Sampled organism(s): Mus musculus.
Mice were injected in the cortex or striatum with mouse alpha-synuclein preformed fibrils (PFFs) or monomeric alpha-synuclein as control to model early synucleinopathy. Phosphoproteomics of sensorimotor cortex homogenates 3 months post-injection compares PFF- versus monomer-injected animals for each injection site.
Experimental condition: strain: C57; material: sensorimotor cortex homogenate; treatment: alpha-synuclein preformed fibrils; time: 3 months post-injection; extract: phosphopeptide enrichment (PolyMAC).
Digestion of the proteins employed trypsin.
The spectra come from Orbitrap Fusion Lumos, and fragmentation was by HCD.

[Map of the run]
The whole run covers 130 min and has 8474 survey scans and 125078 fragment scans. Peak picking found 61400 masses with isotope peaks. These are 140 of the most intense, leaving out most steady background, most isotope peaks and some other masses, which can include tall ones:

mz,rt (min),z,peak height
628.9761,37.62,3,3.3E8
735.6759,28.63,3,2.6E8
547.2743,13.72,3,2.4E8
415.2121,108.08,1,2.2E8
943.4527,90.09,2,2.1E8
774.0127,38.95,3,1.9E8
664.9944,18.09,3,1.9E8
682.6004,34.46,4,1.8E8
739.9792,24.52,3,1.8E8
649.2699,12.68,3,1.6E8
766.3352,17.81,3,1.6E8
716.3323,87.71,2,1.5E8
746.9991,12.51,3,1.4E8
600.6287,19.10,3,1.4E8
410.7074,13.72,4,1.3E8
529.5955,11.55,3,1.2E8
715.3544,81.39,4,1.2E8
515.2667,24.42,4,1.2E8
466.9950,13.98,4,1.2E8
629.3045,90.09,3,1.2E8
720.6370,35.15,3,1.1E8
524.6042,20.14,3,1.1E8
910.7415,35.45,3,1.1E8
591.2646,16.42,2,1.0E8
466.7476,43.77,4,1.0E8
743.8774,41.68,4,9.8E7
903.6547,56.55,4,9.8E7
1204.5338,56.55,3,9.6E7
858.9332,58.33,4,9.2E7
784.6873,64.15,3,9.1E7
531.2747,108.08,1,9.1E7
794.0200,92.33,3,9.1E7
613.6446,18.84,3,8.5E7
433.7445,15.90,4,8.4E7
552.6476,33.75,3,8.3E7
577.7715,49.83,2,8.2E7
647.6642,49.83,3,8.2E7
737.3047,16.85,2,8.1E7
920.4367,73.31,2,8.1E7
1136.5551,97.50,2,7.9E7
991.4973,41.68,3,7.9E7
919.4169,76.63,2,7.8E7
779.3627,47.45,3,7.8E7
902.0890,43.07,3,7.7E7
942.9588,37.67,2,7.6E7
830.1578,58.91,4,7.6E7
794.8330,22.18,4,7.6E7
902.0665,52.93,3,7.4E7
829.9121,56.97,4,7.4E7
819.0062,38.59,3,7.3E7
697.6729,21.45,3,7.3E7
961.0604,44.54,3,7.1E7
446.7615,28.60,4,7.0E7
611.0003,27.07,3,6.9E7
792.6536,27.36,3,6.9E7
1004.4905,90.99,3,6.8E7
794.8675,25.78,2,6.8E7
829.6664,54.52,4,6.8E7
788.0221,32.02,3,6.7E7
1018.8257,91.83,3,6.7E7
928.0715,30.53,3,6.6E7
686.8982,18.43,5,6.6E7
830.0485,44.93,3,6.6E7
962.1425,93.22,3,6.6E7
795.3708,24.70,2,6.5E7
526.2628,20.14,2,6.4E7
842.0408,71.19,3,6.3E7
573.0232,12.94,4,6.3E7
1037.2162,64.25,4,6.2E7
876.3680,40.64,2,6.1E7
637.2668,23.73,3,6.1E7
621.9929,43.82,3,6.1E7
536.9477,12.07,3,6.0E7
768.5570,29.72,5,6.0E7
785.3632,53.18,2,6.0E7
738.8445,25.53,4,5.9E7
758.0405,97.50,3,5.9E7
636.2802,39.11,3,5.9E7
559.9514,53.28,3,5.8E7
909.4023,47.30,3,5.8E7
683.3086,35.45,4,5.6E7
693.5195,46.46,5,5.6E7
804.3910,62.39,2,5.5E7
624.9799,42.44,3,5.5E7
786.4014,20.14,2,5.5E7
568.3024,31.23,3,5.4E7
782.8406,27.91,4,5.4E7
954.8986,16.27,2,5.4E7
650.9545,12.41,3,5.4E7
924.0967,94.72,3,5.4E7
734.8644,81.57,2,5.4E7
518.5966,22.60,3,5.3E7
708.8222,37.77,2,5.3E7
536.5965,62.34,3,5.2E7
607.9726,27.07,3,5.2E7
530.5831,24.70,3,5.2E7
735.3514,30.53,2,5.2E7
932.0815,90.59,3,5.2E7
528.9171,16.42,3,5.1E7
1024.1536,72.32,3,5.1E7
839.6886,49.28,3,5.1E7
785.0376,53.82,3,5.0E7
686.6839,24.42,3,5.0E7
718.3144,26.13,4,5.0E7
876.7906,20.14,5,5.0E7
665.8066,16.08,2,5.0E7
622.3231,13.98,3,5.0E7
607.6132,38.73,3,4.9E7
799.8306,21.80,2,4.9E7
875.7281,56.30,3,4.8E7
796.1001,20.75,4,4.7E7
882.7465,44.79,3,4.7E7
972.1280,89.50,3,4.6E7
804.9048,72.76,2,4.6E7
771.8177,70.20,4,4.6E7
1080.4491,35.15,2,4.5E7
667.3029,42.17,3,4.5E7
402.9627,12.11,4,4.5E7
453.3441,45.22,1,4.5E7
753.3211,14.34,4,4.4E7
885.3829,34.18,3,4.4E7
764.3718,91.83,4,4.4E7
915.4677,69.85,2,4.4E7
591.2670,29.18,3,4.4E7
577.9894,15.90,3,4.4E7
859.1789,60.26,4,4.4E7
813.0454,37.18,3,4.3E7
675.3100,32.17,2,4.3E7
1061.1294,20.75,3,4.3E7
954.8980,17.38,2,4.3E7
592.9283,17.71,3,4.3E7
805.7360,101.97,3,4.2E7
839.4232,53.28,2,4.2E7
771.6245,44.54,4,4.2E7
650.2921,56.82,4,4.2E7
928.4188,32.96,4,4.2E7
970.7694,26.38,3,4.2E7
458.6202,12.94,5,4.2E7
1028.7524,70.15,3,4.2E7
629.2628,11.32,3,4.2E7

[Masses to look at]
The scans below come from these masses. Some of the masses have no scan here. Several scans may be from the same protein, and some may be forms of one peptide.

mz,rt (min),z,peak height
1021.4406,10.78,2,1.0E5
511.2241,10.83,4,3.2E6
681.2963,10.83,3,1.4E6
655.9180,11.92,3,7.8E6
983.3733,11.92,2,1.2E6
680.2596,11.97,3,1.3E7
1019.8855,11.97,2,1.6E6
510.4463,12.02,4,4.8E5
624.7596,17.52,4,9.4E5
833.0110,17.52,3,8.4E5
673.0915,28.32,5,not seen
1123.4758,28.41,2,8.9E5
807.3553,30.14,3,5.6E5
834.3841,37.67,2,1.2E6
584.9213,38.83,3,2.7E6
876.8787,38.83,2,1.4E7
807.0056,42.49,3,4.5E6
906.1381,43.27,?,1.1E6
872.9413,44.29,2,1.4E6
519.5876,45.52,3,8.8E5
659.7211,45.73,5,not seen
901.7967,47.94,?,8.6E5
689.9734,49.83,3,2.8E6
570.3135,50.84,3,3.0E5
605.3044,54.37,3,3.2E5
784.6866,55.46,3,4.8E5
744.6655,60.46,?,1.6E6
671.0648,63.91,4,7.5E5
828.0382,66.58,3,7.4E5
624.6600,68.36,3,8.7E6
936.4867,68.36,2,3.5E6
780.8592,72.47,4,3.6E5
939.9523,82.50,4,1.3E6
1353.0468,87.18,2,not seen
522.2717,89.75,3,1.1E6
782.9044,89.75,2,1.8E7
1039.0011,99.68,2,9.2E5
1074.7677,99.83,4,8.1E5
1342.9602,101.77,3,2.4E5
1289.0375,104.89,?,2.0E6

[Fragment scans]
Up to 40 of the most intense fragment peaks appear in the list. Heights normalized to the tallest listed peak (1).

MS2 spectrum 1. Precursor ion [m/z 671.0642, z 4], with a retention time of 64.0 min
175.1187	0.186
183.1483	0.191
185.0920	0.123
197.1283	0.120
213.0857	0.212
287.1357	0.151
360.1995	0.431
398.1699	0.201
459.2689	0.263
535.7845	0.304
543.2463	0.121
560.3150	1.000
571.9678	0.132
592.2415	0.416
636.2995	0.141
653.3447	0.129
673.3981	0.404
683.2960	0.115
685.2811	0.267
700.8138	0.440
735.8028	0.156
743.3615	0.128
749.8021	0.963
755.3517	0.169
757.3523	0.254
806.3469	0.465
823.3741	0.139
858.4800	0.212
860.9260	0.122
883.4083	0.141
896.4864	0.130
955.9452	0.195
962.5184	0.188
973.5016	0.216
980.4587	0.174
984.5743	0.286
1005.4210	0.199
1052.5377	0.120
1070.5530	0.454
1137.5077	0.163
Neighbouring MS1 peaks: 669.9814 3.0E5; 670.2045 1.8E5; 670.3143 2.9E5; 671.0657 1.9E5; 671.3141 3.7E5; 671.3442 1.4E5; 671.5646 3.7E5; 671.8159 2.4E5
Leading candidate: T(ph)LGRRDSSDDWEIPDGQITVGQR 0.40; alternatively TLGRRDSS(ph)DDWEIPDGQITVGQR 0.30; alternatively TLGRRDS(ph)SDDWEIPDGQITVGQR 0.25
Peak assignments (first sequence): 175.1187 is y1; 360.1995 is y3; 459.2689 is y4; 560.3150 is y5; 673.3981 is y6; 858.4800 is y8; 973.5016 is y9; 1070.5530 is y10; 535.7845 is y10^2; 592.2415 is b10^2; 685.2811 is b11^2; 749.8021 is b12^2; 806.3469 is b13^2; 1052.5377 is y10-H2O; 197.1283 is b2-H3PO4; 543.2463 is b10-H3PO4^2; 636.2995 is b11-H3PO4^2; 700.8138 is b12-H3PO4^2; 757.3523 is b13-H3PO4^2; 955.9452 is b17-H3PO4^2; 185.0920 is int PD-CO; 213.0857 is int PD; 398.1699 is int PDGQ

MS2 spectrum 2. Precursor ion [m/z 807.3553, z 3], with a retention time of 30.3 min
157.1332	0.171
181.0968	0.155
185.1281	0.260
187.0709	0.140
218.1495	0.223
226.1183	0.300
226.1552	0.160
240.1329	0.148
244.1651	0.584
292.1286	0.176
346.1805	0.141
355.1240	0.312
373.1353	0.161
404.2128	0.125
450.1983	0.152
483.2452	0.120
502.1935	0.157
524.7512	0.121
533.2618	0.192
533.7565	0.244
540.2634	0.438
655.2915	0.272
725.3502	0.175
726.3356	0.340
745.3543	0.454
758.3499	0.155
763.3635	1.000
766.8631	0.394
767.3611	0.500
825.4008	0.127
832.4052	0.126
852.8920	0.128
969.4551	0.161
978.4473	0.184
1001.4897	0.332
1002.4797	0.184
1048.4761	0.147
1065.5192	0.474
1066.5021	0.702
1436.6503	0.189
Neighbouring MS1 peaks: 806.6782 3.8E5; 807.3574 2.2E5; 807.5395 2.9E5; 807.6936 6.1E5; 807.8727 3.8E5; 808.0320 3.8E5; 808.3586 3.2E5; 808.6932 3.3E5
Leading candidate: IAYQSSAS(ph)PPDSAPGSVANGHGGGR 0.45; alternatively IAYQS(ph)SASPPDSAPGSVANGHGGGR 0.20; alternatively IAYQSS(ph)ASPPDSAPGSVANGHGGGR 0.15; alternatively IAY(ph)QSSASPPDSAPGSVANGHGGGR 0.05
Peak assignments (first sequence): 346.1805 is y4; 483.2452 is y5; 540.2634 is y6; 725.3502 is y8; 1065.5192 is y12; 533.2618 is y12^2; 766.8631 is y17^2; 185.1281 is b2; 524.7512 is y12-NH3^2; 758.3499 is y17-NH3^2; 157.1332 is a2; 226.1183 is int APG; 450.1983 is int AYQS; 767.3611 is y17^2 M+1

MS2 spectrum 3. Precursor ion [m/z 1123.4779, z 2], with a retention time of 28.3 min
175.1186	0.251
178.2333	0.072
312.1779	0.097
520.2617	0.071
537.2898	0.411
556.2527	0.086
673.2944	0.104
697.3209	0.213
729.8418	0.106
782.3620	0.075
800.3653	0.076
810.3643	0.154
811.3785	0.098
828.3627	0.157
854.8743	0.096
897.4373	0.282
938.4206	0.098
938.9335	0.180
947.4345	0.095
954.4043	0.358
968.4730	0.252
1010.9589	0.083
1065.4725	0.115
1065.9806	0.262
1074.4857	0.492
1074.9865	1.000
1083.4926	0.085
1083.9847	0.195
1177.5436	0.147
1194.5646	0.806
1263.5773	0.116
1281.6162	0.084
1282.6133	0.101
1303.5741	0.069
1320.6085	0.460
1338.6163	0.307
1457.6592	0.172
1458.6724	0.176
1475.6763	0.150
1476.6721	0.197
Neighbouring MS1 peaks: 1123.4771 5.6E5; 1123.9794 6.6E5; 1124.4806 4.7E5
Leading candidate: AGGSPASYHGS(ph)PEASLC(cam)PQHR 0.50; alternatively AGGS(ph)PASYHGSPEASLC(cam)PQHR 0.45
Peak assignments (first sequence): 175.1186 is y1; 312.1779 is y2; 537.2898 is y4; 697.3209 is y5; 897.4373 is y7; 968.4730 is y8; 1194.5646 is y10; 828.3627 is b9; 520.2617 is y4-NH3; 1177.5436 is y10-NH3; 1320.6085 is y12-H3PO4; 1457.6592 is y13-H3PO4; 673.2944 is b8-H2O; 954.4043 is b11-H3PO4; 854.8743 is b18-H3PO4^2; 800.3653 is a9; 1074.4857 is precursor-H3PO4^2; 556.2527 is int PASYH; 1074.9865 is precursor-H3PO4^2 M+1; 1458.6724 is y13-H3PO4 M+1

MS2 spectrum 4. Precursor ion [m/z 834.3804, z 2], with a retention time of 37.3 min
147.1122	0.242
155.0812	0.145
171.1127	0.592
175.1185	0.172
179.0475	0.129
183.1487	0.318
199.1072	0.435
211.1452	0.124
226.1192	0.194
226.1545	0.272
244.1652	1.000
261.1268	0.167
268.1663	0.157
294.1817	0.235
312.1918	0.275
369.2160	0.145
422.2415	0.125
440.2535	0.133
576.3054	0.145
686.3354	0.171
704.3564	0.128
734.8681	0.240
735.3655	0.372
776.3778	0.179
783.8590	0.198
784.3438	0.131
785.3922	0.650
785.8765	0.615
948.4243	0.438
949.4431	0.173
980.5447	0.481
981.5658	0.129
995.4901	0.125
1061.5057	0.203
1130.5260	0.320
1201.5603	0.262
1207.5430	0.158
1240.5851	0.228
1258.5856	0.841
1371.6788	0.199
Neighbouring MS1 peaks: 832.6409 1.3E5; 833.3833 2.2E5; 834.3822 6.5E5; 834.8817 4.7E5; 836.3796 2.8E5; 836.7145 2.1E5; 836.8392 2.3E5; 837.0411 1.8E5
Leading candidate: TPLGAS(ph)LDEQSSGTPK 0.99
Peak assignments: 147.1122 is y1; 244.1652 is y2; 576.3054 is y6; 704.3564 is y7; 948.4243 is y9; 1061.5057 is y10; 783.8590 is y15^2; 199.1072 is b2; 312.1918 is b3; 369.2160 is b4; 440.2535 is b5; 226.1545 is y2-H2O; 686.3354 is y7-H2O; 1130.5260 is y11-H3PO4; 1201.5603 is y12-H3PO4; 1258.5856 is y13-H3PO4; 1371.6788 is y14-H3PO4; 734.8681 is y15-H3PO4^2; 294.1817 is b3-H2O; 422.2415 is b5-H2O; 171.1127 is a2; 785.3922 is precursor-H3PO4^2; 183.1487 is int PL-CO; 211.1452 is int PL; 268.1663 is int PLG; 735.3655 is y15-H3PO4^2 M+1

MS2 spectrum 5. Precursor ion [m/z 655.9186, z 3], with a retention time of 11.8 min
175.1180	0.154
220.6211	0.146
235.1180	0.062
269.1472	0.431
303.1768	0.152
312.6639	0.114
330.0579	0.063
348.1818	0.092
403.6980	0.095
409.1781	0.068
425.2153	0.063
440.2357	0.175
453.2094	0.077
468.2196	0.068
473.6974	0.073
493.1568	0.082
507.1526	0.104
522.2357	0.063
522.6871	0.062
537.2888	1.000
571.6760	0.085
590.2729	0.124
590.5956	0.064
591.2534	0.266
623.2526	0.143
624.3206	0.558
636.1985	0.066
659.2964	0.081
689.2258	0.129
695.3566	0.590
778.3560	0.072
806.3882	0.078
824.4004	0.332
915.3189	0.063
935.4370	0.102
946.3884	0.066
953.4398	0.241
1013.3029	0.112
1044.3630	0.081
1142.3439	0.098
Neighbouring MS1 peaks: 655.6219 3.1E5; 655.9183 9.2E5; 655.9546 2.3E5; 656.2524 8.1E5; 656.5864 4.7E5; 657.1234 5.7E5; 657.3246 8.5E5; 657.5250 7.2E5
Leading candidate: VSEHS(ph)S(ph)PEEEASPHQR 0.85; alternatively VS(ph)EHSS(ph)PEEEASPHQR 0.10
Peak assignments (first sequence): 175.1180 is y1; 303.1768 is y2; 440.2357 is y3; 220.6211 is y3^2; 537.2888 is y4; 269.1472 is y4^2; 624.3206 is y5; 312.6639 is y5^2; 695.3566 is y6; 348.1818 is y6^2; 824.4004 is y7; 953.4398 is y8; 590.2729 is y10^2; 453.2094 is b4; 1013.3029 is b8; 507.1526 is b8^2; 1142.3439 is b9; 571.6760 is b9^2; 636.1985 is b10^2; 806.3882 is y7-H2O; 403.6980 is y7-H2O^2; 935.4370 is y8-H2O; 468.2196 is y8-H2O^2; 522.2357 is b5-H3PO4; 689.2258 is b6-H3PO4; 915.3189 is b8-H3PO4; 1044.3630 is b9-H3PO4; 522.6871 is b9-H3PO4^2; 425.2153 is a4; 623.2526 is precursor-H3PO4^3; 235.1180 is int PH

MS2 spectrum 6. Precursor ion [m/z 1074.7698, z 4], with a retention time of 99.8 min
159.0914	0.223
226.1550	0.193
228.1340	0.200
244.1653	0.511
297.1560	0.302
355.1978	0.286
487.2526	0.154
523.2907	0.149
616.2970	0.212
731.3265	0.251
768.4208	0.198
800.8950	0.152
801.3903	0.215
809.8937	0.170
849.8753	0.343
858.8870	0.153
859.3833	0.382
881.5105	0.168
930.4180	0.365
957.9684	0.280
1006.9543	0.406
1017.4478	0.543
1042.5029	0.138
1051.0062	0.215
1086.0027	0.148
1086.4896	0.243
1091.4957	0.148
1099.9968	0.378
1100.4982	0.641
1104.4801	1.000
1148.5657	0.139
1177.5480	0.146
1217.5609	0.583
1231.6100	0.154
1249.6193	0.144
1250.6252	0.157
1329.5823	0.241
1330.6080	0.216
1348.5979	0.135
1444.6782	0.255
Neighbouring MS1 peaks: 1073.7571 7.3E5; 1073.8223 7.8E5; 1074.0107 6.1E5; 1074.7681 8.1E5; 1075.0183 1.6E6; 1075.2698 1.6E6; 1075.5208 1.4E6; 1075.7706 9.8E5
Leading candidate: LRTES(ph)IEEHATPNSAPAQWPGVSSLINLLSSAQDEDQPK 0.60; alternatively LRT(ph)ESIEEHATPNSAPAQWPGVSSLINLLSSAQDEDQPK 0.20; alternatively LRTESIEEHAT(ph)PNSAPAQWPGVSSLINLLSSAQDEDQPK 0.05
Peak assignments (first sequence): 244.1653 is y2; 487.2526 is y4; 616.2970 is y5; 731.3265 is y6; 859.3833 is y7; 930.4180 is y8; 1017.4478 is y9; 1104.4801 is y10; 1217.5609 is y11; 1444.6782 is y13; 858.8870 is b15^2; 1006.9543 is b18^2; 1099.9968 is b19^2; 226.1550 is y2-H2O; 355.1978 is y3-NH3; 1148.5657 is b10-H3PO4; 1249.6193 is b11-H3PO4; 1329.5823 is b11-H2O; 809.8937 is b15-H3PO4^2; 849.8753 is b15-H2O^2; 957.9684 is b18-H3PO4^2; 1051.0062 is b19-H3PO4^2; 1091.4957 is b19-NH3^2; 228.1340 is int IN; 297.1560 is int PAQ; 159.0914 is imm. W; 1100.4982 is b19^2 M+1; 1250.6252 is b11-H3PO4 M+1

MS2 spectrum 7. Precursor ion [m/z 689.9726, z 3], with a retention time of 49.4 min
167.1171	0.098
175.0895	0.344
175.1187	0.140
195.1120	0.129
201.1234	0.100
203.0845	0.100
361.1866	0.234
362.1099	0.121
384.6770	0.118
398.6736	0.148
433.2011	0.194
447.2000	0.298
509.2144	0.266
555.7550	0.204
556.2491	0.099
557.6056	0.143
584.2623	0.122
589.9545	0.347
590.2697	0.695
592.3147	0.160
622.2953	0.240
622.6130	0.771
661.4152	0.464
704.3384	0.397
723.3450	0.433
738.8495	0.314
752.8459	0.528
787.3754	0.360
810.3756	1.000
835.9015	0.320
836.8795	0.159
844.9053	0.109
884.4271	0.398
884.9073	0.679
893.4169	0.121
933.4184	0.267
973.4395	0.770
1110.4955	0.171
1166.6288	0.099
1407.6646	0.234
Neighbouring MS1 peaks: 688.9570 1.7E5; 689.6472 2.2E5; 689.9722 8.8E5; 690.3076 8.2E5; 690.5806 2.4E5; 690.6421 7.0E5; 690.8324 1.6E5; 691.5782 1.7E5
Leading candidate: AMPPPS(ph)PSLHYSTLSC(cam)SR 0.99
Peak assignments: 175.1187 is y1; 509.2144 is y4; 622.2953 is y5; 723.3450 is y6; 810.3756 is y7; 973.4395 is y8; 1110.4955 is y9; 555.7550 is y9^2; 1407.6646 is y12; 704.3384 is y12^2; 933.4184 is y16^2; 622.6130 is y16^3; 203.0845 is b2; 738.8495 is y13-H3PO4^2; 787.3754 is y14-H3PO4^2; 835.9015 is y15-H3PO4^2; 884.4271 is y16-H3PO4^2; 175.0895 is a2; 167.1171 is int PP-CO; 195.1120 is int PP; 201.1234 is int SL; 362.1099 is int PPS(ph)

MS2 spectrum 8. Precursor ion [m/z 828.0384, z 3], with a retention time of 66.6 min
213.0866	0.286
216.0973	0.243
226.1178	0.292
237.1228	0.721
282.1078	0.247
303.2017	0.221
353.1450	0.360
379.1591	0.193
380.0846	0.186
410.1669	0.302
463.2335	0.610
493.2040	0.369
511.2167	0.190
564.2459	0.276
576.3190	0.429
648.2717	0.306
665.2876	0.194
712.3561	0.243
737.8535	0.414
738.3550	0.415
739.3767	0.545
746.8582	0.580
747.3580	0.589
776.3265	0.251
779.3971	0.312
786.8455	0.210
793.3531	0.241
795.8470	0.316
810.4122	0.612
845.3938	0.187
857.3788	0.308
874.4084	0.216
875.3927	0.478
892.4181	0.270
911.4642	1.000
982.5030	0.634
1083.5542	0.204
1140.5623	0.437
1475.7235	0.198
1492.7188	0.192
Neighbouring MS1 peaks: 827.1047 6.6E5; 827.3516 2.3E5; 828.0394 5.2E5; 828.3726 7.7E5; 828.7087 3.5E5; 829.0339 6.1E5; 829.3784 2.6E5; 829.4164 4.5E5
Leading candidate: TYNTNAQVPDS(ph)AGTATAYLC(cam)GVK 0.99
Peak assignments: 303.2017 is y3; 463.2335 is y4; 576.3190 is y5; 739.3767 is y6; 810.4122 is y7; 911.4642 is y8; 982.5030 is y9; 1083.5542 is y10; 1140.5623 is y11; 795.8470 is y15^2; 845.3938 is y16^2; 379.1591 is b3; 665.2876 is b6; 793.3531 is b7; 892.4181 is b8; 1492.7188 is y15-H3PO4; 746.8582 is y15-H3PO4^2; 786.8455 is y15-H2O^2; 648.2717 is b6-NH3; 776.3265 is b7-NH3; 874.4084 is b8-H2O; 875.3927 is b8-NH3; 237.1228 is a2; 213.0866 is int PD; 216.0973 is int NT; 380.0846 is int PDS(ph); 493.2040 is int YNTN; 747.3580 is y15-H3PO4^2 M+1

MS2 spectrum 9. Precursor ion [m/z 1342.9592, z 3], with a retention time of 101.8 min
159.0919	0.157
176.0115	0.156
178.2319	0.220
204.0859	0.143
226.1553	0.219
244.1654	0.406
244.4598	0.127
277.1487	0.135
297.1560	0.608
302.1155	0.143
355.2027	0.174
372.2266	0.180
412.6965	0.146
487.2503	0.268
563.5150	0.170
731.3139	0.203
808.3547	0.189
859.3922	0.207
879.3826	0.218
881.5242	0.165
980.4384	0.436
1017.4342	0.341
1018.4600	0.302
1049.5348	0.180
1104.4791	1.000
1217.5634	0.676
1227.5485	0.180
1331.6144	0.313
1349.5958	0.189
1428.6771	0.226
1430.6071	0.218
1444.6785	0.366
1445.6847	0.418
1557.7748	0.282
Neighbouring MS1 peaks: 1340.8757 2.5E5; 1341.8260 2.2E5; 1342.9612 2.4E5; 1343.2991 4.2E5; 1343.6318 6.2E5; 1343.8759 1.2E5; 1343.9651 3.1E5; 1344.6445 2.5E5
Leading candidate: TES(ph)IEEHATPNSAPAQWPGVSSLINLLSSAQDEDQPK 0.40; alternatively T(ph)ESIEEHATPNSAPAQWPGVSSLINLLSSAQDEDQPK 0.35; alternatively TESIEEHAT(ph)PNSAPAQWPGVSSLINLLSSAQDEDQPK 0.10; alternatively something unlisted 0.15
Peak assignments (first sequence): 244.1654 is y2; 372.2266 is y3; 487.2503 is y4; 731.3139 is y6; 1104.4791 is y10; 1217.5634 is y11; 1444.6785 is y13; 1557.7748 is y14; 1049.5348 is y20^2; 226.1553 is y2-H2O; 879.3826 is b8-H3PO4; 980.4384 is b9-H3PO4; 1349.5958 is b13-H3PO4; 297.1560 is int PAQ; 159.0919 is imm. W; 1445.6847 is y13 M+1

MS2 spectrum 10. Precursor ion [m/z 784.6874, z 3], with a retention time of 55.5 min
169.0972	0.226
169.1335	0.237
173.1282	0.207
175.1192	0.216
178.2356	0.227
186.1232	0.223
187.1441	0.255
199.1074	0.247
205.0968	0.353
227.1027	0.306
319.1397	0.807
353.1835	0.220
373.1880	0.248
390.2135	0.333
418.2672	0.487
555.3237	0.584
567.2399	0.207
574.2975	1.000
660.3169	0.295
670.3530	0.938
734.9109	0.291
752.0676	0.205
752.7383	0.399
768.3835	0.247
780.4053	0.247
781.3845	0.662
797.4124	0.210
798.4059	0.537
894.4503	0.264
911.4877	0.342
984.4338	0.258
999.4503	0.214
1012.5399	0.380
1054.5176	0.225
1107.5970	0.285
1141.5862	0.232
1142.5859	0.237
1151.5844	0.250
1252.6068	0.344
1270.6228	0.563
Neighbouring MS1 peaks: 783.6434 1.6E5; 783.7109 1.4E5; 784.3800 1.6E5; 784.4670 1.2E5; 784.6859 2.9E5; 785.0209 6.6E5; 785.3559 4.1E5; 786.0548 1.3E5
Leading candidate: FGNVDADS(ph)PVEETIQDHSALK 0.99
Peak assignments: 418.2672 is y4; 555.3237 is y5; 670.3530 is y6; 798.4059 is y7; 911.4877 is y8; 1012.5399 is y9; 1141.5862 is y10; 1270.6228 is y11; 205.0968 is b2; 319.1397 is b3; 780.4053 is y7-H2O; 781.3845 is y7-NH3; 1252.6068 is y11-H2O; 768.3835 is y14-H3PO4^2; 984.4338 is b10-H3PO4; 1142.5859 is y10 M+1

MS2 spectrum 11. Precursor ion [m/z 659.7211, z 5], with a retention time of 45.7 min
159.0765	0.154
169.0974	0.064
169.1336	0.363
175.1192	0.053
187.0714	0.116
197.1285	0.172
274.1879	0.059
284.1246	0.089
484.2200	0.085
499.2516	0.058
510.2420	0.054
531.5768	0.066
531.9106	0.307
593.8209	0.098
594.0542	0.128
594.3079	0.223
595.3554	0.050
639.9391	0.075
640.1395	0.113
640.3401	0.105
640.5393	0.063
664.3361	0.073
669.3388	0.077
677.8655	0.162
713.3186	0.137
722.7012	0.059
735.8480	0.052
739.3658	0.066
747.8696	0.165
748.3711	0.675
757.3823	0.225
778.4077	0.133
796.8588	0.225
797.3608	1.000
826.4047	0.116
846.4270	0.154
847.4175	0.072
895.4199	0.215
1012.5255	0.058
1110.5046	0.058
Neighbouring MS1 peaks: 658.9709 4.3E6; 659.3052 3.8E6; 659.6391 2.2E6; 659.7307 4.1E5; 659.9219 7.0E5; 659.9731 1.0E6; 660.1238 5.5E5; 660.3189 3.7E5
Leading candidate: ARPPEPRPPSTPAPPVRDSC(cam)SS(ph)PPSLNYGK 0.35; alternatively ARPPEPRPPSTPAPPVRDSC(cam)S(ph)SPPSLNYGK 0.15; alternatively ARPPEPRPPSTPAPPVRDS(ph)C(cam)SSPPSLNYGK 0.05; alternatively something unlisted 0.45
Peak assignments (first sequence): 778.4077 is y7; 593.8209 is b11^2; 677.8655 is b13^2; 722.7012 is b20^3; 664.3361 is y6-NH3

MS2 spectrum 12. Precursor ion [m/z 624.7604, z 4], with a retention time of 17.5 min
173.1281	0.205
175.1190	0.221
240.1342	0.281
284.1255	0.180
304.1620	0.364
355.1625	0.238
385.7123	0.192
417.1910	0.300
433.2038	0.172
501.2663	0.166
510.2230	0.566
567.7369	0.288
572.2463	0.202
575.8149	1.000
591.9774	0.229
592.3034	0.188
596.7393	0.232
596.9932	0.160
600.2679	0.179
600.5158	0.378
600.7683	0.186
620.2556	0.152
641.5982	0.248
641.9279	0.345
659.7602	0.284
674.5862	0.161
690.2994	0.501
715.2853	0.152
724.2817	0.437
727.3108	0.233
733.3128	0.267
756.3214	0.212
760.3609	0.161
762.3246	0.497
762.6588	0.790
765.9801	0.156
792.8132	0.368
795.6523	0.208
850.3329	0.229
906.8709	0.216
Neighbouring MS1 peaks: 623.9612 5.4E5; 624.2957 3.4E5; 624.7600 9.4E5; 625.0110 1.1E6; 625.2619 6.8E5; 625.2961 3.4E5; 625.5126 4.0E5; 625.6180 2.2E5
Leading candidate: LSEKQLDHES(ph)DDADREDEER 0.99
Peak assignments: 175.1190 is y1; 304.1620 is y2; 433.2038 is y3; 417.1910 is y6^2; 510.2230 is y8^2; 567.7369 is y9^2; 659.7602 is y11-H3PO4^2; 724.2817 is y12-H3PO4^2; 792.8132 is y13-H3PO4^2; 850.3329 is y14-H3PO4^2; 906.8709 is y15-H3PO4^2; 173.1281 is a2; 600.2679 is precursor-H3PO4^4; 620.2556 is precursor-H2O^4; 600.5158 is precursor-H3PO4^4 M+1; 600.7683 is precursor-H3PO4^4 M+2

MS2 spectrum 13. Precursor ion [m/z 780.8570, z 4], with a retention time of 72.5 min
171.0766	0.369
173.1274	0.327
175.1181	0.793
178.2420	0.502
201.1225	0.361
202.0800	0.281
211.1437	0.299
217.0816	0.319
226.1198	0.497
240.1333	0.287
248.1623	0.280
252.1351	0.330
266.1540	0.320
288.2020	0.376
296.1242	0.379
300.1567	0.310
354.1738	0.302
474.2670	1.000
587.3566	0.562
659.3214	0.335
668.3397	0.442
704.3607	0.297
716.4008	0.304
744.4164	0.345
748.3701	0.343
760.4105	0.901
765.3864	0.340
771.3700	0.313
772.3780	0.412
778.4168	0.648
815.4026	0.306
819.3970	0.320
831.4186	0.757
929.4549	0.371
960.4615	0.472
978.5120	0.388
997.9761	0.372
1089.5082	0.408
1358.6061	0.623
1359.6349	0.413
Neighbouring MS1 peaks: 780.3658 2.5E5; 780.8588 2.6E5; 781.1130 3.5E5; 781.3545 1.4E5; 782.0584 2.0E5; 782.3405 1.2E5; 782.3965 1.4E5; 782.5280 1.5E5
Leading candidate: AVQHLQTIS(ph)NLSEN(deam)QASEEEDELGELR 0.20; alternatively AVQHLQTIS(ph)N(deam)LSENQASEEEDELGELR 0.20; alternatively AVQHLQTISNLSENQAS(ph)EEEDELGELR at M+1 0.15; alternatively AVQHLQTIS(ph)NLSENQASEEEDELGELR at M+1 0.10; alternatively something unlisted 0.35
Peak assignments (first sequence): 175.1181 is y1; 288.2020 is y2; 474.2670 is y4; 587.3566 is y5; 716.4008 is y6; 831.4186 is y7; 960.4615 is y8; 1089.5082 is y9; 778.4168 is b7; 1358.6061 is y12-H2O; 266.1540 is b5-H2O^2; 760.4105 is b7-H2O; 173.1274 is int LS-CO; 201.1225 is int LS; 217.0816 is int SE; 300.1567 is int ELG

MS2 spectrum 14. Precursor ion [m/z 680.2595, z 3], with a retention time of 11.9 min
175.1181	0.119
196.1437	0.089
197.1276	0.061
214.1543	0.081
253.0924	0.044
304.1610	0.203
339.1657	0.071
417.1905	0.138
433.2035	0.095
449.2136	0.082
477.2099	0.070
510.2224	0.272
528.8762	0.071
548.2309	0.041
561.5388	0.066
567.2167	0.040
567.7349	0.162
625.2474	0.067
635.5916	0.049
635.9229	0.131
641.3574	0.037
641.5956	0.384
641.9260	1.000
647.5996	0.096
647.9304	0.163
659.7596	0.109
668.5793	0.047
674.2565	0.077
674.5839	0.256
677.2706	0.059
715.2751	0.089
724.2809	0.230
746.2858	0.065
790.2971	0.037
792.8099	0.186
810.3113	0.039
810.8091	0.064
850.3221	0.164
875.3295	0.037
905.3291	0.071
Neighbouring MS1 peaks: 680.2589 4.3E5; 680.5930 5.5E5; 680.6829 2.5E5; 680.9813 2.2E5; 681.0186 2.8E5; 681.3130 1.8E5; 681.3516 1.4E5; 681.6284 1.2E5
Against scan 12, this peptide measures about 457.26 Da lighter. The peaks in common include that scan's y1, y2, y3, y6^2, y8^2 and y9^2.
Leading candidate: QLDHES(ph)DDADREDEER 0.99
Peak assignments: 175.1181 is y1; 304.1610 is y2; 433.2035 is y3; 548.2309 is y4; 677.2706 is y5; 417.1905 is y6^2; 510.2224 is y8^2; 567.7349 is y9^2; 625.2474 is y10^2; 561.5388 is y13^3; 659.7596 is y11-H3PO4^2; 724.2809 is y12-H3PO4^2; 792.8099 is y13-H3PO4^2; 850.3221 is y14-H3PO4^2; 339.1657 is b3-H2O; 477.2099 is b4-NH3; 214.1543 is a2; 647.5996 is precursor-H3PO4^3; 674.2565 is precursor-H2O^3; 674.5839 is precursor-NH3^3; 253.0924 is int DH; 647.9304 is precursor-H3PO4^3 M+1

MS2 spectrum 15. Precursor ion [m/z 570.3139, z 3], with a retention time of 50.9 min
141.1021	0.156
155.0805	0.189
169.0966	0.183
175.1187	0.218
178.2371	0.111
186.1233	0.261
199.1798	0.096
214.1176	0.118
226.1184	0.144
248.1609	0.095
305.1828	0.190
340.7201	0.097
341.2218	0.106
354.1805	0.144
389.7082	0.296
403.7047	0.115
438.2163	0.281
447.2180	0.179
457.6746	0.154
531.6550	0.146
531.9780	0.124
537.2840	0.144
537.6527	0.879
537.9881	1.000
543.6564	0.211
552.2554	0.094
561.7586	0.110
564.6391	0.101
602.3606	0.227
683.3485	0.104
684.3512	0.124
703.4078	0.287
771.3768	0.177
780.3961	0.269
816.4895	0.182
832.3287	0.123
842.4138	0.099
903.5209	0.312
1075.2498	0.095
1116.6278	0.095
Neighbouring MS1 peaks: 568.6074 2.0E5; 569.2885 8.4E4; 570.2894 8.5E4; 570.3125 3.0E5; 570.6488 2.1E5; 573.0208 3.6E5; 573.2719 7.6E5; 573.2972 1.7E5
Leading candidate: RRLS(ph)NVSLTGLGTVR 0.99
Peak assignments: 175.1187 is y1; 602.3606 is y6; 703.4078 is y7; 816.4895 is y8; 903.5209 is y9; 1116.6278 is y11; 403.7047 is b6^2; 447.2180 is b7^2; 248.1609 is b4-H3PO4^2; 305.1828 is b5-H3PO4^2; 438.2163 is b7-H2O^2; 537.6527 is precursor-H3PO4^3; 564.6391 is precursor-NH3^3; 537.9881 is precursor-H3PO4^3 M+1

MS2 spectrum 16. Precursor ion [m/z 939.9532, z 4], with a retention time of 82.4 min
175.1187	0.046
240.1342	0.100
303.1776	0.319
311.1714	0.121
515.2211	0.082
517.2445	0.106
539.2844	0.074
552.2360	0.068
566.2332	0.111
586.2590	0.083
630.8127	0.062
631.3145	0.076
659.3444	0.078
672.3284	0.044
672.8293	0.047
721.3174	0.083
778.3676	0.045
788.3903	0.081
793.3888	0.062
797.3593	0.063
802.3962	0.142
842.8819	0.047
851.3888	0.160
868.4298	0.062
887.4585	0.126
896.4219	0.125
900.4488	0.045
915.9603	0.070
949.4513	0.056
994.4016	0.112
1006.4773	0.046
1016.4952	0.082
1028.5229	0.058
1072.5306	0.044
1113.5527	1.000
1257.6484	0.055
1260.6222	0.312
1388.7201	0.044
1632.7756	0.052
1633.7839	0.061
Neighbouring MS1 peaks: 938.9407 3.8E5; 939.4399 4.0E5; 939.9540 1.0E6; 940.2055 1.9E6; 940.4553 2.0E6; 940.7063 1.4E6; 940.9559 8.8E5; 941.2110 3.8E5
Leading candidate: DRSSS(ph)APNVHINTIEPVNIDEKFPEVELQDQR 0.40; alternatively DRSS(ph)SAPNVHINTIEPVNIDEKFPEVELQDQR 0.30; alternatively DRS(ph)SSAPNVHINTIEPVNIDEKFPEVELQDQR 0.25
Peak assignments (first sequence): 175.1187 is y1; 303.1776 is y2; 659.3444 is y5; 788.3903 is y6; 887.4585 is y7; 1016.4952 is y8; 1113.5527 is y9; 1260.6222 is y10; 630.8127 is y10^2; 1388.7201 is y11; 1632.7756 is y13; 1028.5229 is y17^2; 994.4016 is b9; 566.2332 is b10^2; 851.3888 is b15^2; 949.4513 is b17^2; 1006.4773 is b18^2; 515.2211 is b5-H3PO4; 586.2590 is b6-H3PO4; 797.3593 is b8-H3PO4; 896.4219 is b9-H3PO4; 517.2445 is b10-H3PO4^2; 721.3174 is b13-H2O^2; 802.3962 is b15-H3PO4^2; 900.4488 is b17-H3PO4^2; 311.1714 is int PNV; 539.2844 is int PVNID; 631.3145 is y10^2 M+1; 1633.7839 is y13 M+1

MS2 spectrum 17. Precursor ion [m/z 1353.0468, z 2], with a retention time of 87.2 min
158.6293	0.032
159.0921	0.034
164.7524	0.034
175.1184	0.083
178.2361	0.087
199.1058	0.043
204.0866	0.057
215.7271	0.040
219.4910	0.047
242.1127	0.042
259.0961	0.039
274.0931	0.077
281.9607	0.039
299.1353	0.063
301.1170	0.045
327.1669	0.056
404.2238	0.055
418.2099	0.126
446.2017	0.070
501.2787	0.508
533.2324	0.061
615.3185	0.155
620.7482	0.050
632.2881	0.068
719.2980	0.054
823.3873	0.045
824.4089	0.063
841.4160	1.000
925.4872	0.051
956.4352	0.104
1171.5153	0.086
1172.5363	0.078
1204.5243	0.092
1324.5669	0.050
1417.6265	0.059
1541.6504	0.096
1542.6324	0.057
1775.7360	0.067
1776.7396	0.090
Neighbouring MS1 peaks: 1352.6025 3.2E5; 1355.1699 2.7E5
Leading candidate: (ac)-ASPGSGFWSFGS(ph)EDGSADPENPGTAR 0.60; alternatively (ac)-ASPGSGFWS(ph)FGSEDGSADPENPGTAR 0.10; alternatively (ac)-ASPGSGFWSFGSEDGS(ph)ADPENPGTAR 0.10; alternatively something unlisted 0.20
Peak assignments (first sequence): 175.1184 is y1; 404.2238 is y4; 501.2787 is y5; 615.3185 is y6; 841.4160 is y8; 956.4352 is y9; 1171.5153 is y12; 1541.6504 is y16-H3PO4; 1775.7360 is y18-H3PO4; 242.1127 is int SPG; 299.1353 is int PGSG; 327.1669 is int PGTA; 446.2017 is int PGSGF; 159.0921 is imm. W; 1776.7396 is y18-H3PO4 M+1

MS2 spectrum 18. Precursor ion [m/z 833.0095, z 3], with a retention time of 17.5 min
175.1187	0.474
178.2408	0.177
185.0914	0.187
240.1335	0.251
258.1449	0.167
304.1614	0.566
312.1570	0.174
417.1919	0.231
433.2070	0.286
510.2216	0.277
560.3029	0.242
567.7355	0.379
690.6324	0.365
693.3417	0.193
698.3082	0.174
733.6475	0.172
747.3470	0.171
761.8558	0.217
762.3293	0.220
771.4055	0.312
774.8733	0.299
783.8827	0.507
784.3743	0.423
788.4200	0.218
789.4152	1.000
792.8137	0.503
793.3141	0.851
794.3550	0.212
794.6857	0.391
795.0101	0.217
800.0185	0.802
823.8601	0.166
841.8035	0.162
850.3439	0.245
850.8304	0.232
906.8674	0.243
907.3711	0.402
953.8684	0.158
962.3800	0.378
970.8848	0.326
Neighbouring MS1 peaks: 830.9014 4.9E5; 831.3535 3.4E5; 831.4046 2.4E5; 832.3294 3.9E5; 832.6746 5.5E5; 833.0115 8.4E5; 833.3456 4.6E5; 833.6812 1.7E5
Leading candidate: LSEKQLDHES(ph)DDADREDEER at M+1 0.90
Peak assignments: 175.1187 is y1; 304.1614 is y2; 433.2070 is y3; 417.1919 is y6^2; 510.2216 is y8^2; 567.7355 is y9^2; 841.8035 is y13^2; 792.8137 is y13-H3PO4^2; 906.8674 is y15-H3PO4^2; 970.8848 is y16-H3PO4^2; 312.1570 is b3-H2O; 800.0185 is precursor-H3PO4^3; 793.3141 is y13-H3PO4^2 M+1; 907.3711 is y15-H3PO4^2 M+1

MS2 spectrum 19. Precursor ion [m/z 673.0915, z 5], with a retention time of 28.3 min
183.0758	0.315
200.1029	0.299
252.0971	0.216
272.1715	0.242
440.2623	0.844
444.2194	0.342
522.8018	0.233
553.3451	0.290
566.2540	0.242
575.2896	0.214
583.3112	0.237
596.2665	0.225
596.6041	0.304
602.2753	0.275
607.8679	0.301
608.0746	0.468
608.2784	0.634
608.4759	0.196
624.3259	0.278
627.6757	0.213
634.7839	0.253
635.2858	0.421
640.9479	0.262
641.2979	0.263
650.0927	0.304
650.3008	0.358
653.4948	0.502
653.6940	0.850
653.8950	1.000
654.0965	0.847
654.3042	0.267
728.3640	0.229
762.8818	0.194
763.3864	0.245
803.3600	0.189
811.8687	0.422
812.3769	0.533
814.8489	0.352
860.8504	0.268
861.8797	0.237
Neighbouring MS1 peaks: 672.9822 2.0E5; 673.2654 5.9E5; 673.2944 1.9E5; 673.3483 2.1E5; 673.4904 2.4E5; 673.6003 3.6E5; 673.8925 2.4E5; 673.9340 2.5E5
Leading candidate: LDHELS(ph)LDRESEAGTGSSEHEDGEREGSPR 0.35; alternatively LDHELSLDRES(ph)EAGTGSSEHEDGEREGSPR 0.15; alternatively LDHELSLDRESEAGT(ph)GSSEHEDGEREGSPR 0.05; alternatively something unlisted 0.45
Peak assignments (first sequence): 272.1715 is y2; 444.2194 is y8^2; 566.2540 is y10^2; 634.7839 is y11^2; 814.8489 is y15^2; 200.1029 is y4-NH3^2; 653.4948 is precursor-H3PO4^5; 653.6940 is precursor-H3PO4^5 M+1; 653.8950 is precursor-H3PO4^5 M+2; 654.0965 is precursor-H3PO4^5 M+3

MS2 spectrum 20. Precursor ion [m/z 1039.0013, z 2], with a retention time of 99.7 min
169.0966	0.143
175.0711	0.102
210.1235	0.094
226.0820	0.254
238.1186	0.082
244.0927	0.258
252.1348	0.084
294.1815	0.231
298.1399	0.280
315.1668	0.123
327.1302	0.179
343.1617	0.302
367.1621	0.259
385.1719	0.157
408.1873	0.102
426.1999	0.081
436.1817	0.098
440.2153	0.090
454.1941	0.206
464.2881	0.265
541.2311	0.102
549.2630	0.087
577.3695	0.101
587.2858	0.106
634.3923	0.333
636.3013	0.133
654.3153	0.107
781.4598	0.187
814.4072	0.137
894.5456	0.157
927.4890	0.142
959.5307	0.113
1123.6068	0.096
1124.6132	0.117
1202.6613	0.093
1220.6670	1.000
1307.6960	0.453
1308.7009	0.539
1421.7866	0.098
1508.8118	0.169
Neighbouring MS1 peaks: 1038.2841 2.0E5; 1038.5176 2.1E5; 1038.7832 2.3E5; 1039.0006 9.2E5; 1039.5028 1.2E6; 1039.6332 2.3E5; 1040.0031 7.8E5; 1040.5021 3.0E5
Leading candidate: SSS(ph)VESLSPGGDLFGLGIFK 0.55; alternatively SSSVES(ph)LSPGGDLFGLGIFK 0.35
Peak assignments (first sequence): 294.1815 is y2; 464.2881 is y4; 577.3695 is y5; 634.3923 is y6; 781.4598 is y7; 894.5456 is y8; 1123.6068 is y11; 1220.6670 is y12; 1307.6960 is y13; 175.0711 is b2; 1202.6613 is y12-H2O; 244.0927 is b3-H3PO4; 343.1617 is b4-H3PO4; 327.1302 is int PGGD; 440.2153 is int PGGDL; 587.2858 is int PGGDLF; 1124.6132 is y11 M+1; 1308.7009 is y13 M+1

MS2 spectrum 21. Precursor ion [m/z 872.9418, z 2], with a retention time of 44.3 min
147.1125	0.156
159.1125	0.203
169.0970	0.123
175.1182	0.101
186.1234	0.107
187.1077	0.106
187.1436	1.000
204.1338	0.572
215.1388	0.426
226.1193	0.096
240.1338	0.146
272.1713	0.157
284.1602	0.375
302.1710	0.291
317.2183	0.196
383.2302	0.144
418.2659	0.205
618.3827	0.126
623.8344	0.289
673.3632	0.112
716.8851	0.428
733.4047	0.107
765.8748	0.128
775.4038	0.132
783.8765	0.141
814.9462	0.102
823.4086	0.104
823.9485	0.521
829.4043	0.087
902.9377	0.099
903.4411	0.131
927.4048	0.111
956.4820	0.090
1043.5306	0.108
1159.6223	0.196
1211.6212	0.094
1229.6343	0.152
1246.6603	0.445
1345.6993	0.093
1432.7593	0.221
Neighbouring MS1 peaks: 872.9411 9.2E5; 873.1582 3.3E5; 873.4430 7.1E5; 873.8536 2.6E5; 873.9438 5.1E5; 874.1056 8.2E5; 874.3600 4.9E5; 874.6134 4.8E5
Leading candidate: TISVSGS(ph)TAKDTVTIGK 0.45; alternatively TISVSGST(ph)AKDTVTIGK 0.45; alternatively TISVS(ph)GSTAKDTVTIGK 0.05
Peak assignments (first sequence): 147.1125 is y1; 204.1338 is y2; 317.2183 is y3; 418.2659 is y4; 618.3827 is y6; 733.4047 is y7; 765.8748 is y15^2; 215.1388 is b2; 302.1710 is b3; 186.1234 is y2-H2O; 187.1077 is y2-NH3; 1159.6223 is y12-H3PO4; 1246.6603 is y13-H3PO4; 623.8344 is y13-H3PO4^2; 673.3632 is y14-H3PO4^2; 1432.7593 is y15-H3PO4; 716.8851 is y15-H3PO4^2; 284.1602 is b3-H2O; 383.2302 is b4-H2O; 1229.6343 is b13-H3PO4; 187.1436 is a2; 823.9485 is precursor-H3PO4^2

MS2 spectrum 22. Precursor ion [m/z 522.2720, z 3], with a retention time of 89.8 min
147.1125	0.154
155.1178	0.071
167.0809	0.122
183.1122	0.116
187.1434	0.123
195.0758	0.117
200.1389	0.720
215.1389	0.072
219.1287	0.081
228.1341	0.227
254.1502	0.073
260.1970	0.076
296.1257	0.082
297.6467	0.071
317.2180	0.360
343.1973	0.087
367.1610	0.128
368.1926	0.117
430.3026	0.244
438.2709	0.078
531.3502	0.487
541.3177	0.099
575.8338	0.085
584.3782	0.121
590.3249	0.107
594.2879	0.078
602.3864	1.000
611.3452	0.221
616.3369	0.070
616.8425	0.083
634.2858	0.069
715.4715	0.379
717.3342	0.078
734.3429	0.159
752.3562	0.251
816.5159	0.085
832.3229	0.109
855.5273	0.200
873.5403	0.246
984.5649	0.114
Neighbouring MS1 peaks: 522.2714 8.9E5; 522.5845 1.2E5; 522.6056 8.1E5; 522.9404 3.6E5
Leading candidate: NLAS(ph)PEGTLATLGLK 0.99
Peak assignments: 147.1125 is y1; 260.1970 is y2; 317.2180 is y3; 430.3026 is y4; 531.3502 is y5; 602.3864 is y6; 715.4715 is y7; 816.5159 is y8; 873.5403 is y9; 228.1341 is b2; 584.3782 is y6-H2O; 855.5273 is y9-H2O; 984.5649 is y10-H2O; 541.3177 is y11-H2O^2; 368.1926 is b4-H3PO4; 594.2879 is b6-H3PO4; 752.3562 is b8-H3PO4; 832.3229 is b8-H2O; 200.1389 is a2; 187.1434 is int TL-CO; 215.1389 is int TL; 343.1973 is int GTLA

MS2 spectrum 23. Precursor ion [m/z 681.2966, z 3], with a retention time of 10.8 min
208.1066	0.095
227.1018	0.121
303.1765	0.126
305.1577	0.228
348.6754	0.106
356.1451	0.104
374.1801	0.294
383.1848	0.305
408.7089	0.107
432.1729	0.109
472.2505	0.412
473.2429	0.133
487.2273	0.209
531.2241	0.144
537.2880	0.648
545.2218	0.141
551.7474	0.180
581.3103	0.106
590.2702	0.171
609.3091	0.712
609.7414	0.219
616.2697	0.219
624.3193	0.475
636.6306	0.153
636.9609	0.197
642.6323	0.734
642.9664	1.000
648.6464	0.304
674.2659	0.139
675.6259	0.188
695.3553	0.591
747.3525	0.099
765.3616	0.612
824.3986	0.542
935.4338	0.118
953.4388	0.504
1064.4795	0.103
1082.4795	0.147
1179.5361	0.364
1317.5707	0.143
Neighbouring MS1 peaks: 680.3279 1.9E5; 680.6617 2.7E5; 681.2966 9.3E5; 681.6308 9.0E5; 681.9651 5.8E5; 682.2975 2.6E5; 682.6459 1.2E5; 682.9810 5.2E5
Against scan 5, this peptide measures about 76.13 Da heavier. The peaks in common include that scan's y2, y4, y5, y6, y7, y8 and y10^2. Moved by the same mass, divided by the ion's charge: scan 5's b8^2 to 545.2218 (b9^2 here), b9^2 to 609.7414 (b10^2 here), b10^2 to 674.2659 (b11^2 here).
Leading candidate: RVSEHSS(ph)PEEEASPHQR 0.90; alternatively RVSEHS(ph)SPEEEASPHQR 0.05
Peak assignments (first sequence): 303.1765 is y2; 537.2880 is y4; 624.3193 is y5; 695.3553 is y6; 824.3986 is y7; 953.4388 is y8; 1082.4795 is y9; 1179.5361 is y10; 590.2702 is y10^2; 472.2505 is b4; 609.3091 is b5; 305.1577 is b5^2; 348.6754 is b6^2; 432.1729 is b7^2; 545.2218 is b9^2; 609.7414 is b10^2; 674.2659 is b11^2; 935.4338 is y8-H2O; 1064.4795 is y9-H2O; 765.3616 is b7-H3PO4; 383.1848 is b7-H3PO4^2; 581.3103 is a5; 227.1018 is int PE; 356.1451 is int PEE

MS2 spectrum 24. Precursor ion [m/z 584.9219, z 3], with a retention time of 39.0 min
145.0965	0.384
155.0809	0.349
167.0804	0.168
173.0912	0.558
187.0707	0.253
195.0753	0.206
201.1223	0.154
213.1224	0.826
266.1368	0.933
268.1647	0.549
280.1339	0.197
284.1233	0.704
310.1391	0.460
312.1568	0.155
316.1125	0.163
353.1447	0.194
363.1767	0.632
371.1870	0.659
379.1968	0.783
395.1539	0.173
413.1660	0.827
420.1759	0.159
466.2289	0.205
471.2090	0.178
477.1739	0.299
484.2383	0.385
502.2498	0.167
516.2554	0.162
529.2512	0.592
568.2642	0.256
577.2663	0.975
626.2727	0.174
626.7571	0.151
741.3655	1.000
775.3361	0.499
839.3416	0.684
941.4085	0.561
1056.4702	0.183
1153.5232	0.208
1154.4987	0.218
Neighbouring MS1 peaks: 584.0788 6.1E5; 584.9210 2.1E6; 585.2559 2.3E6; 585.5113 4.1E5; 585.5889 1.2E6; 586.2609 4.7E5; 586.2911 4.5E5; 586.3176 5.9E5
Leading candidate: ATLSEPGEEPQHPS(ph)PP 0.90
Peak assignments: 213.1224 is y2; 477.1739 is y4; 839.3416 is y7; 420.1759 is y7^2; 173.0912 is b2; 502.2498 is b5; 379.1968 is y4-H3PO4; 516.2554 is y5-H3PO4; 741.3655 is y7-H3PO4; 371.1870 is y7-H3PO4^2; 1056.4702 is y10-H3PO4; 1153.5232 is y11-H3PO4; 577.2663 is y11-H3PO4^2; 155.0809 is b2-H2O; 268.1647 is b3-H2O; 484.2383 is b5-H2O; 145.0965 is a2; 187.0707 is int GE; 201.1223 is int LS; 284.1233 is int EPG; 316.1125 is int GEE; 363.1767 is int PQH; 413.1660 is int EPGE

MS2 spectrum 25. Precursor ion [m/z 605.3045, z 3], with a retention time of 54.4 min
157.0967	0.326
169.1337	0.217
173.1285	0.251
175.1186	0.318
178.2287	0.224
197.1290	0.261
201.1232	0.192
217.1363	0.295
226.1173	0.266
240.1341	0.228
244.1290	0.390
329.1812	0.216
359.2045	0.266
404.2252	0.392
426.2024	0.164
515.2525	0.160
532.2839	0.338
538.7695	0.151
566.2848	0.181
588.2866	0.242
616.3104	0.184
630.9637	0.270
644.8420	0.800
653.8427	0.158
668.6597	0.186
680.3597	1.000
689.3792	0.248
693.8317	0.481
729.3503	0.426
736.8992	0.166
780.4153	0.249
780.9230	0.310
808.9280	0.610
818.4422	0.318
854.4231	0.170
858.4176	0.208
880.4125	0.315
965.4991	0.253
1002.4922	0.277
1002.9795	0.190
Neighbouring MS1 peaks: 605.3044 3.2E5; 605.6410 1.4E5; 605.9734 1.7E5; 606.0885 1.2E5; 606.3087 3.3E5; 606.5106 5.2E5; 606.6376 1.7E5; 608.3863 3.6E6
Leading candidate: VGSLAGS(ph)SVFLNRSPSR 0.45; alternatively VGSLAGSS(ph)VFLNRSPSR 0.40; alternatively something unlisted 0.15
Peak assignments (first sequence): 175.1186 is y1; 359.2045 is y3; 693.8317 is y12^2; 729.3503 is y13^2; 157.0967 is b2; 244.1290 is b3; 644.8420 is y12-H3PO4^2; 680.3597 is y13-H3PO4^2; 736.8992 is y14-H3PO4^2; 780.4153 is y15-H3PO4^2; 808.9280 is y16-H3PO4^2; 226.1173 is b3-H2O; 173.1285 is int SL-CO; 201.1232 is int SL; 329.1812 is int GSLA; 780.9230 is y15-H3PO4^2 M+1

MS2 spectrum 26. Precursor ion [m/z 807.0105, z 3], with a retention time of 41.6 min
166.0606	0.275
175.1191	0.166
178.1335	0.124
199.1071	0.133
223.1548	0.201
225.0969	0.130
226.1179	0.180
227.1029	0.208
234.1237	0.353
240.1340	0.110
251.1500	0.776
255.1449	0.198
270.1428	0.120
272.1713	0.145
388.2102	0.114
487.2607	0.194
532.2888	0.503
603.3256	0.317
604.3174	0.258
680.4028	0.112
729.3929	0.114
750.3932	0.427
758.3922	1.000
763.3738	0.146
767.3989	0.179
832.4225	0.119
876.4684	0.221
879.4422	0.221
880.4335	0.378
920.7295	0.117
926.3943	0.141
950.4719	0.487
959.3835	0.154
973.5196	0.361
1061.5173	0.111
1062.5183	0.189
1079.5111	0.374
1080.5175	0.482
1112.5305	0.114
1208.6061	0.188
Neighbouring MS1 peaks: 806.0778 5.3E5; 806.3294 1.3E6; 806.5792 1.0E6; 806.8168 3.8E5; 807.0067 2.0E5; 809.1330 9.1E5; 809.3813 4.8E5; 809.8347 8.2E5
Leading candidate: M(ox)RGQDS(ph)GPLSS(ph)PGPFLASEGPR 0.30; alternatively M(ox)RGQDSGPLS(ph)S(ph)PGPFLASEGPR 0.20; alternatively M(ox)RGQDS(ph)GPLS(ph)SPGPFLASEGPR 0.10; alternatively something unlisted 0.40
Peak assignments (first sequence): 175.1191 is y1; 272.1713 is y2; 729.3929 is y7; 876.4684 is y8; 973.5196 is y9; 487.2607 is y9^2; 255.1449 is y2-NH3

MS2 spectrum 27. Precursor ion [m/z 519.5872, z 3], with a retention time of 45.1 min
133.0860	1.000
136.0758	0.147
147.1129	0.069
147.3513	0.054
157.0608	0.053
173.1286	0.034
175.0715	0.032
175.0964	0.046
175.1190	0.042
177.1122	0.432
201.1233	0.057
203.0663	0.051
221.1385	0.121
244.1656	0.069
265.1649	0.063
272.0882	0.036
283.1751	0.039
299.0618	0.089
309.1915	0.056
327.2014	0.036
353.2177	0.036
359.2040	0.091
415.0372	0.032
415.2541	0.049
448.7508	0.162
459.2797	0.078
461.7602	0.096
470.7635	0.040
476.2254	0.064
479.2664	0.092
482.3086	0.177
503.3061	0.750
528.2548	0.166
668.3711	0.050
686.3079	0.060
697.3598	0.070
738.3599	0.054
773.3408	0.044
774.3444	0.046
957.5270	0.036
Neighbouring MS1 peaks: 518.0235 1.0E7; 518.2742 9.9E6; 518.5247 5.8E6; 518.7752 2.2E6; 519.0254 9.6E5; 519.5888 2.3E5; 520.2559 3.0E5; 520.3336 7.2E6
Leading candidate: SDSLVPGTHT(ph)PPIR 0.85; alternatively SDSLVPGT(ph)HTPPIR 0.05
Peak assignments (first sequence): 175.1190 is y1; 482.3086 is y4; 528.2548 is y9^2; 203.0663 is b2; 283.1751 is y5-H3PO4^2; 957.5270 is y9-H3PO4; 479.2664 is y9-H3PO4^2; 272.0882 is b3-H2O; 175.0715 is a2

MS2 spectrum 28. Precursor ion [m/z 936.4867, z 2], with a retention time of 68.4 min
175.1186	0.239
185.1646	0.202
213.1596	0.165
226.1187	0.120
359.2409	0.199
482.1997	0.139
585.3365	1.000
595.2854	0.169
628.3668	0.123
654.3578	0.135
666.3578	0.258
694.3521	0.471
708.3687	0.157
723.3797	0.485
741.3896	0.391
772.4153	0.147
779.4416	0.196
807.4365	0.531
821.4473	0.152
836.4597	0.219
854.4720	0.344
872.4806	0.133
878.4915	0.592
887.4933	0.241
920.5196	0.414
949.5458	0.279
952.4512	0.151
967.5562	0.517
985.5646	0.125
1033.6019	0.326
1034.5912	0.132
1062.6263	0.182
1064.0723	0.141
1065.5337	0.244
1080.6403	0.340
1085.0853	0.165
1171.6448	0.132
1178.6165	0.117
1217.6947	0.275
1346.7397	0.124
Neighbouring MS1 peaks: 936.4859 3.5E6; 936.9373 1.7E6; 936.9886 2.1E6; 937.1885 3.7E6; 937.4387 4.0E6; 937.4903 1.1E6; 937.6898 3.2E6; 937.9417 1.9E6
Leading candidate: LVSQEHLLLSS(ph)PEALR 0.98
Peak assignments: 175.1186 is y1; 359.2409 is y3; 585.3365 is y5; 952.4512 is y8; 1065.5337 is y9; 1178.6165 is y10; 213.1596 is b2; 694.3521 is b6; 807.4365 is b7; 920.5196 is b8; 1033.6019 is b9; 654.3578 is y6-H3PO4; 741.3896 is y7-H3PO4; 854.4720 is y8-H3PO4; 967.5562 is y9-H3PO4; 1080.6403 is y10-H3PO4; 1217.6947 is y11-H3PO4; 1346.7397 is y12-H3PO4; 185.1646 is a2; 666.3578 is a6; 779.4416 is a7; 887.4933 is precursor-H3PO4^2; 482.1997 is int SQEH

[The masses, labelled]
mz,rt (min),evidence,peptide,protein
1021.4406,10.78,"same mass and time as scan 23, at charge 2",RVSEHSS(ph)PEEEASPHQR (site uncertain),Ppp1r1b
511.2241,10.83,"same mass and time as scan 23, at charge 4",RVSEHSS(ph)PEEEASPHQR (site uncertain),Ppp1r1b
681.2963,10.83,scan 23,RVSEHSS(ph)PEEEASPHQR (site uncertain),Ppp1r1b
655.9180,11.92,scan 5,VSEHS(ph)S(ph)PEEEASPHQR (site uncertain),Ppp1r1b
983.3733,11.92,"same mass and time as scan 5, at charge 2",VSEHS(ph)S(ph)PEEEASPHQR (site uncertain),Ppp1r1b
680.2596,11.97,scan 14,QLDHES(ph)DDADREDEER,Dmxl2
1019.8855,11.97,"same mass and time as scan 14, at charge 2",QLDHES(ph)DDADREDEER,Dmxl2
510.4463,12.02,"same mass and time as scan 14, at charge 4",QLDHES(ph)DDADREDEER,Dmxl2
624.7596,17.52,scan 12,LSEKQLDHES(ph)DDADREDEER,Dmxl2
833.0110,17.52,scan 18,LSEKQLDHES(ph)DDADREDEER at M+1,Dmxl2
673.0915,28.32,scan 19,LDHELS(ph)LDRESEAGTGSSEHEDGEREGSPR (only a guess),"Dmxl2, if the peptide is right"
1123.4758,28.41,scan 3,AGGSPASYHGS(ph)PEASLC(cam)PQHR (site uncertain),Epn2
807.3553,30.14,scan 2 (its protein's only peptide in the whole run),IAYQSSAS(ph)PPDSAPGSVANGHGGGR (site uncertain),Ubap2 (rests on one peptide)
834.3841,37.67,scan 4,TPLGAS(ph)LDEQSSGTPK,Itprid2
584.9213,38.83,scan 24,ATLSEPGEEPQHPS(ph)PP,Ppp1r1b
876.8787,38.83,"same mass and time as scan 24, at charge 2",ATLSEPGEEPQHPS(ph)PP,Ppp1r1b
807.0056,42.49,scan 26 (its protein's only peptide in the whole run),M(ox)RGQDS(ph)GPLSS(ph)PGPFLASEGPR (only a guess),"Pigp, if the peptide is right (rests on one peptide)"
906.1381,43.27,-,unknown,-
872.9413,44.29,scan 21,TISVSGS(ph)TAKDTVTIGK (site uncertain),Dmxl2
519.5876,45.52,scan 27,SDSLVPGTHT(ph)PPIR (site uncertain),Phactr1
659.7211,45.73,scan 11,ARPPEPRPPSTPAPPVRDSC(cam)SS(ph)PPSLNYGK (only a guess),"Shroom2, if the peptide is right"
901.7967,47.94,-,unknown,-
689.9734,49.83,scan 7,AMPPPS(ph)PSLHYSTLSC(cam)SR,Shisa7
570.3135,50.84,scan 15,RRLS(ph)NVSLTGLGTVR,Prkd1
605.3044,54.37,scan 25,VGSLAGS(ph)SVFLNRSPSR (site uncertain),Cnnm1
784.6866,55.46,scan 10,FGNVDADS(ph)PVEETIQDHSALK,Dmxl2
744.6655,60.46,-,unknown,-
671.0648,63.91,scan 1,T(ph)LGRRDSSDDWEIPDGQITVGQR (site uncertain),Braf
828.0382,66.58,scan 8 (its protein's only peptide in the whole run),TYNTNAQVPDS(ph)AGTATAYLC(cam)GVK,Alpl (rests on one peptide)
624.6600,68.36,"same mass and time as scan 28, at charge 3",LVSQEHLLLSS(ph)PEALR,Shisa7
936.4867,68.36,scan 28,LVSQEHLLLSS(ph)PEALR,Shisa7
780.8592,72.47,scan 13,AVQHLQTIS(ph)NLSEN(deam)QASEEEDELGELR (only a guess),"Ppp1r1b, if the peptide is right"
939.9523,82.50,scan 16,DRSSS(ph)APNVHINTIEPVNIDEKFPEVELQDQR (site uncertain),a variant or close relative of Braf
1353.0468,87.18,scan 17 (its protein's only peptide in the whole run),(ac)-ASPGSGFWSFGS(ph)EDGSADPENPGTAR (site uncertain),Gad2 (rests on one peptide)
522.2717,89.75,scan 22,NLAS(ph)PEGTLATLGLK,Dmxl2
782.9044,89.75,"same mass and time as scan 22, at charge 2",NLAS(ph)PEGTLATLGLK,Dmxl2
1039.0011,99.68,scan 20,SSS(ph)VESLSPGGDLFGLGIFK (site uncertain),Akap6
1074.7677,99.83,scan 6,LRTES(ph)IEEHATPNSAPAQWPGVSSLINLLSSAQDEDQPK (site uncertain),Dmxl2
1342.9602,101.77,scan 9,TES(ph)IEEHATPNSAPAQWPGVSSLINLLSSAQDEDQPK (site uncertain),Dmxl2
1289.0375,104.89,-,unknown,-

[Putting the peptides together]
- Scans 1 and 16: 2 peptides of Serine/threonine-protein kinase B-raf (Braf, P28028) or of its close relatives.
- Scans 5, 23 and 24: 3 peptides of Protein phosphatase 1 regulatory subunit 1B (Ppp1r1b, Q60829). These scans cover residues 40-56 and 179-194 of its 194 residues. Scan 13 may belong here too.
- Scans 6, 9, 10, 12, 14, 18, 21 and 22: 7 peptides of DmX-like protein 2 (Dmxl2, Q8BPN8). These scans cover residues 414-433, 1281-1301, 1397-1413, 1853-1867 and 2296-2334 of its 3032 residues. Scan 19 may belong here too.
- Scans 7 and 28: 2 peptides of Protein shisa-7 (Shisa7, Q8C3Q5). These scans cover residues 299-316 and 428-443 of its 558 residues.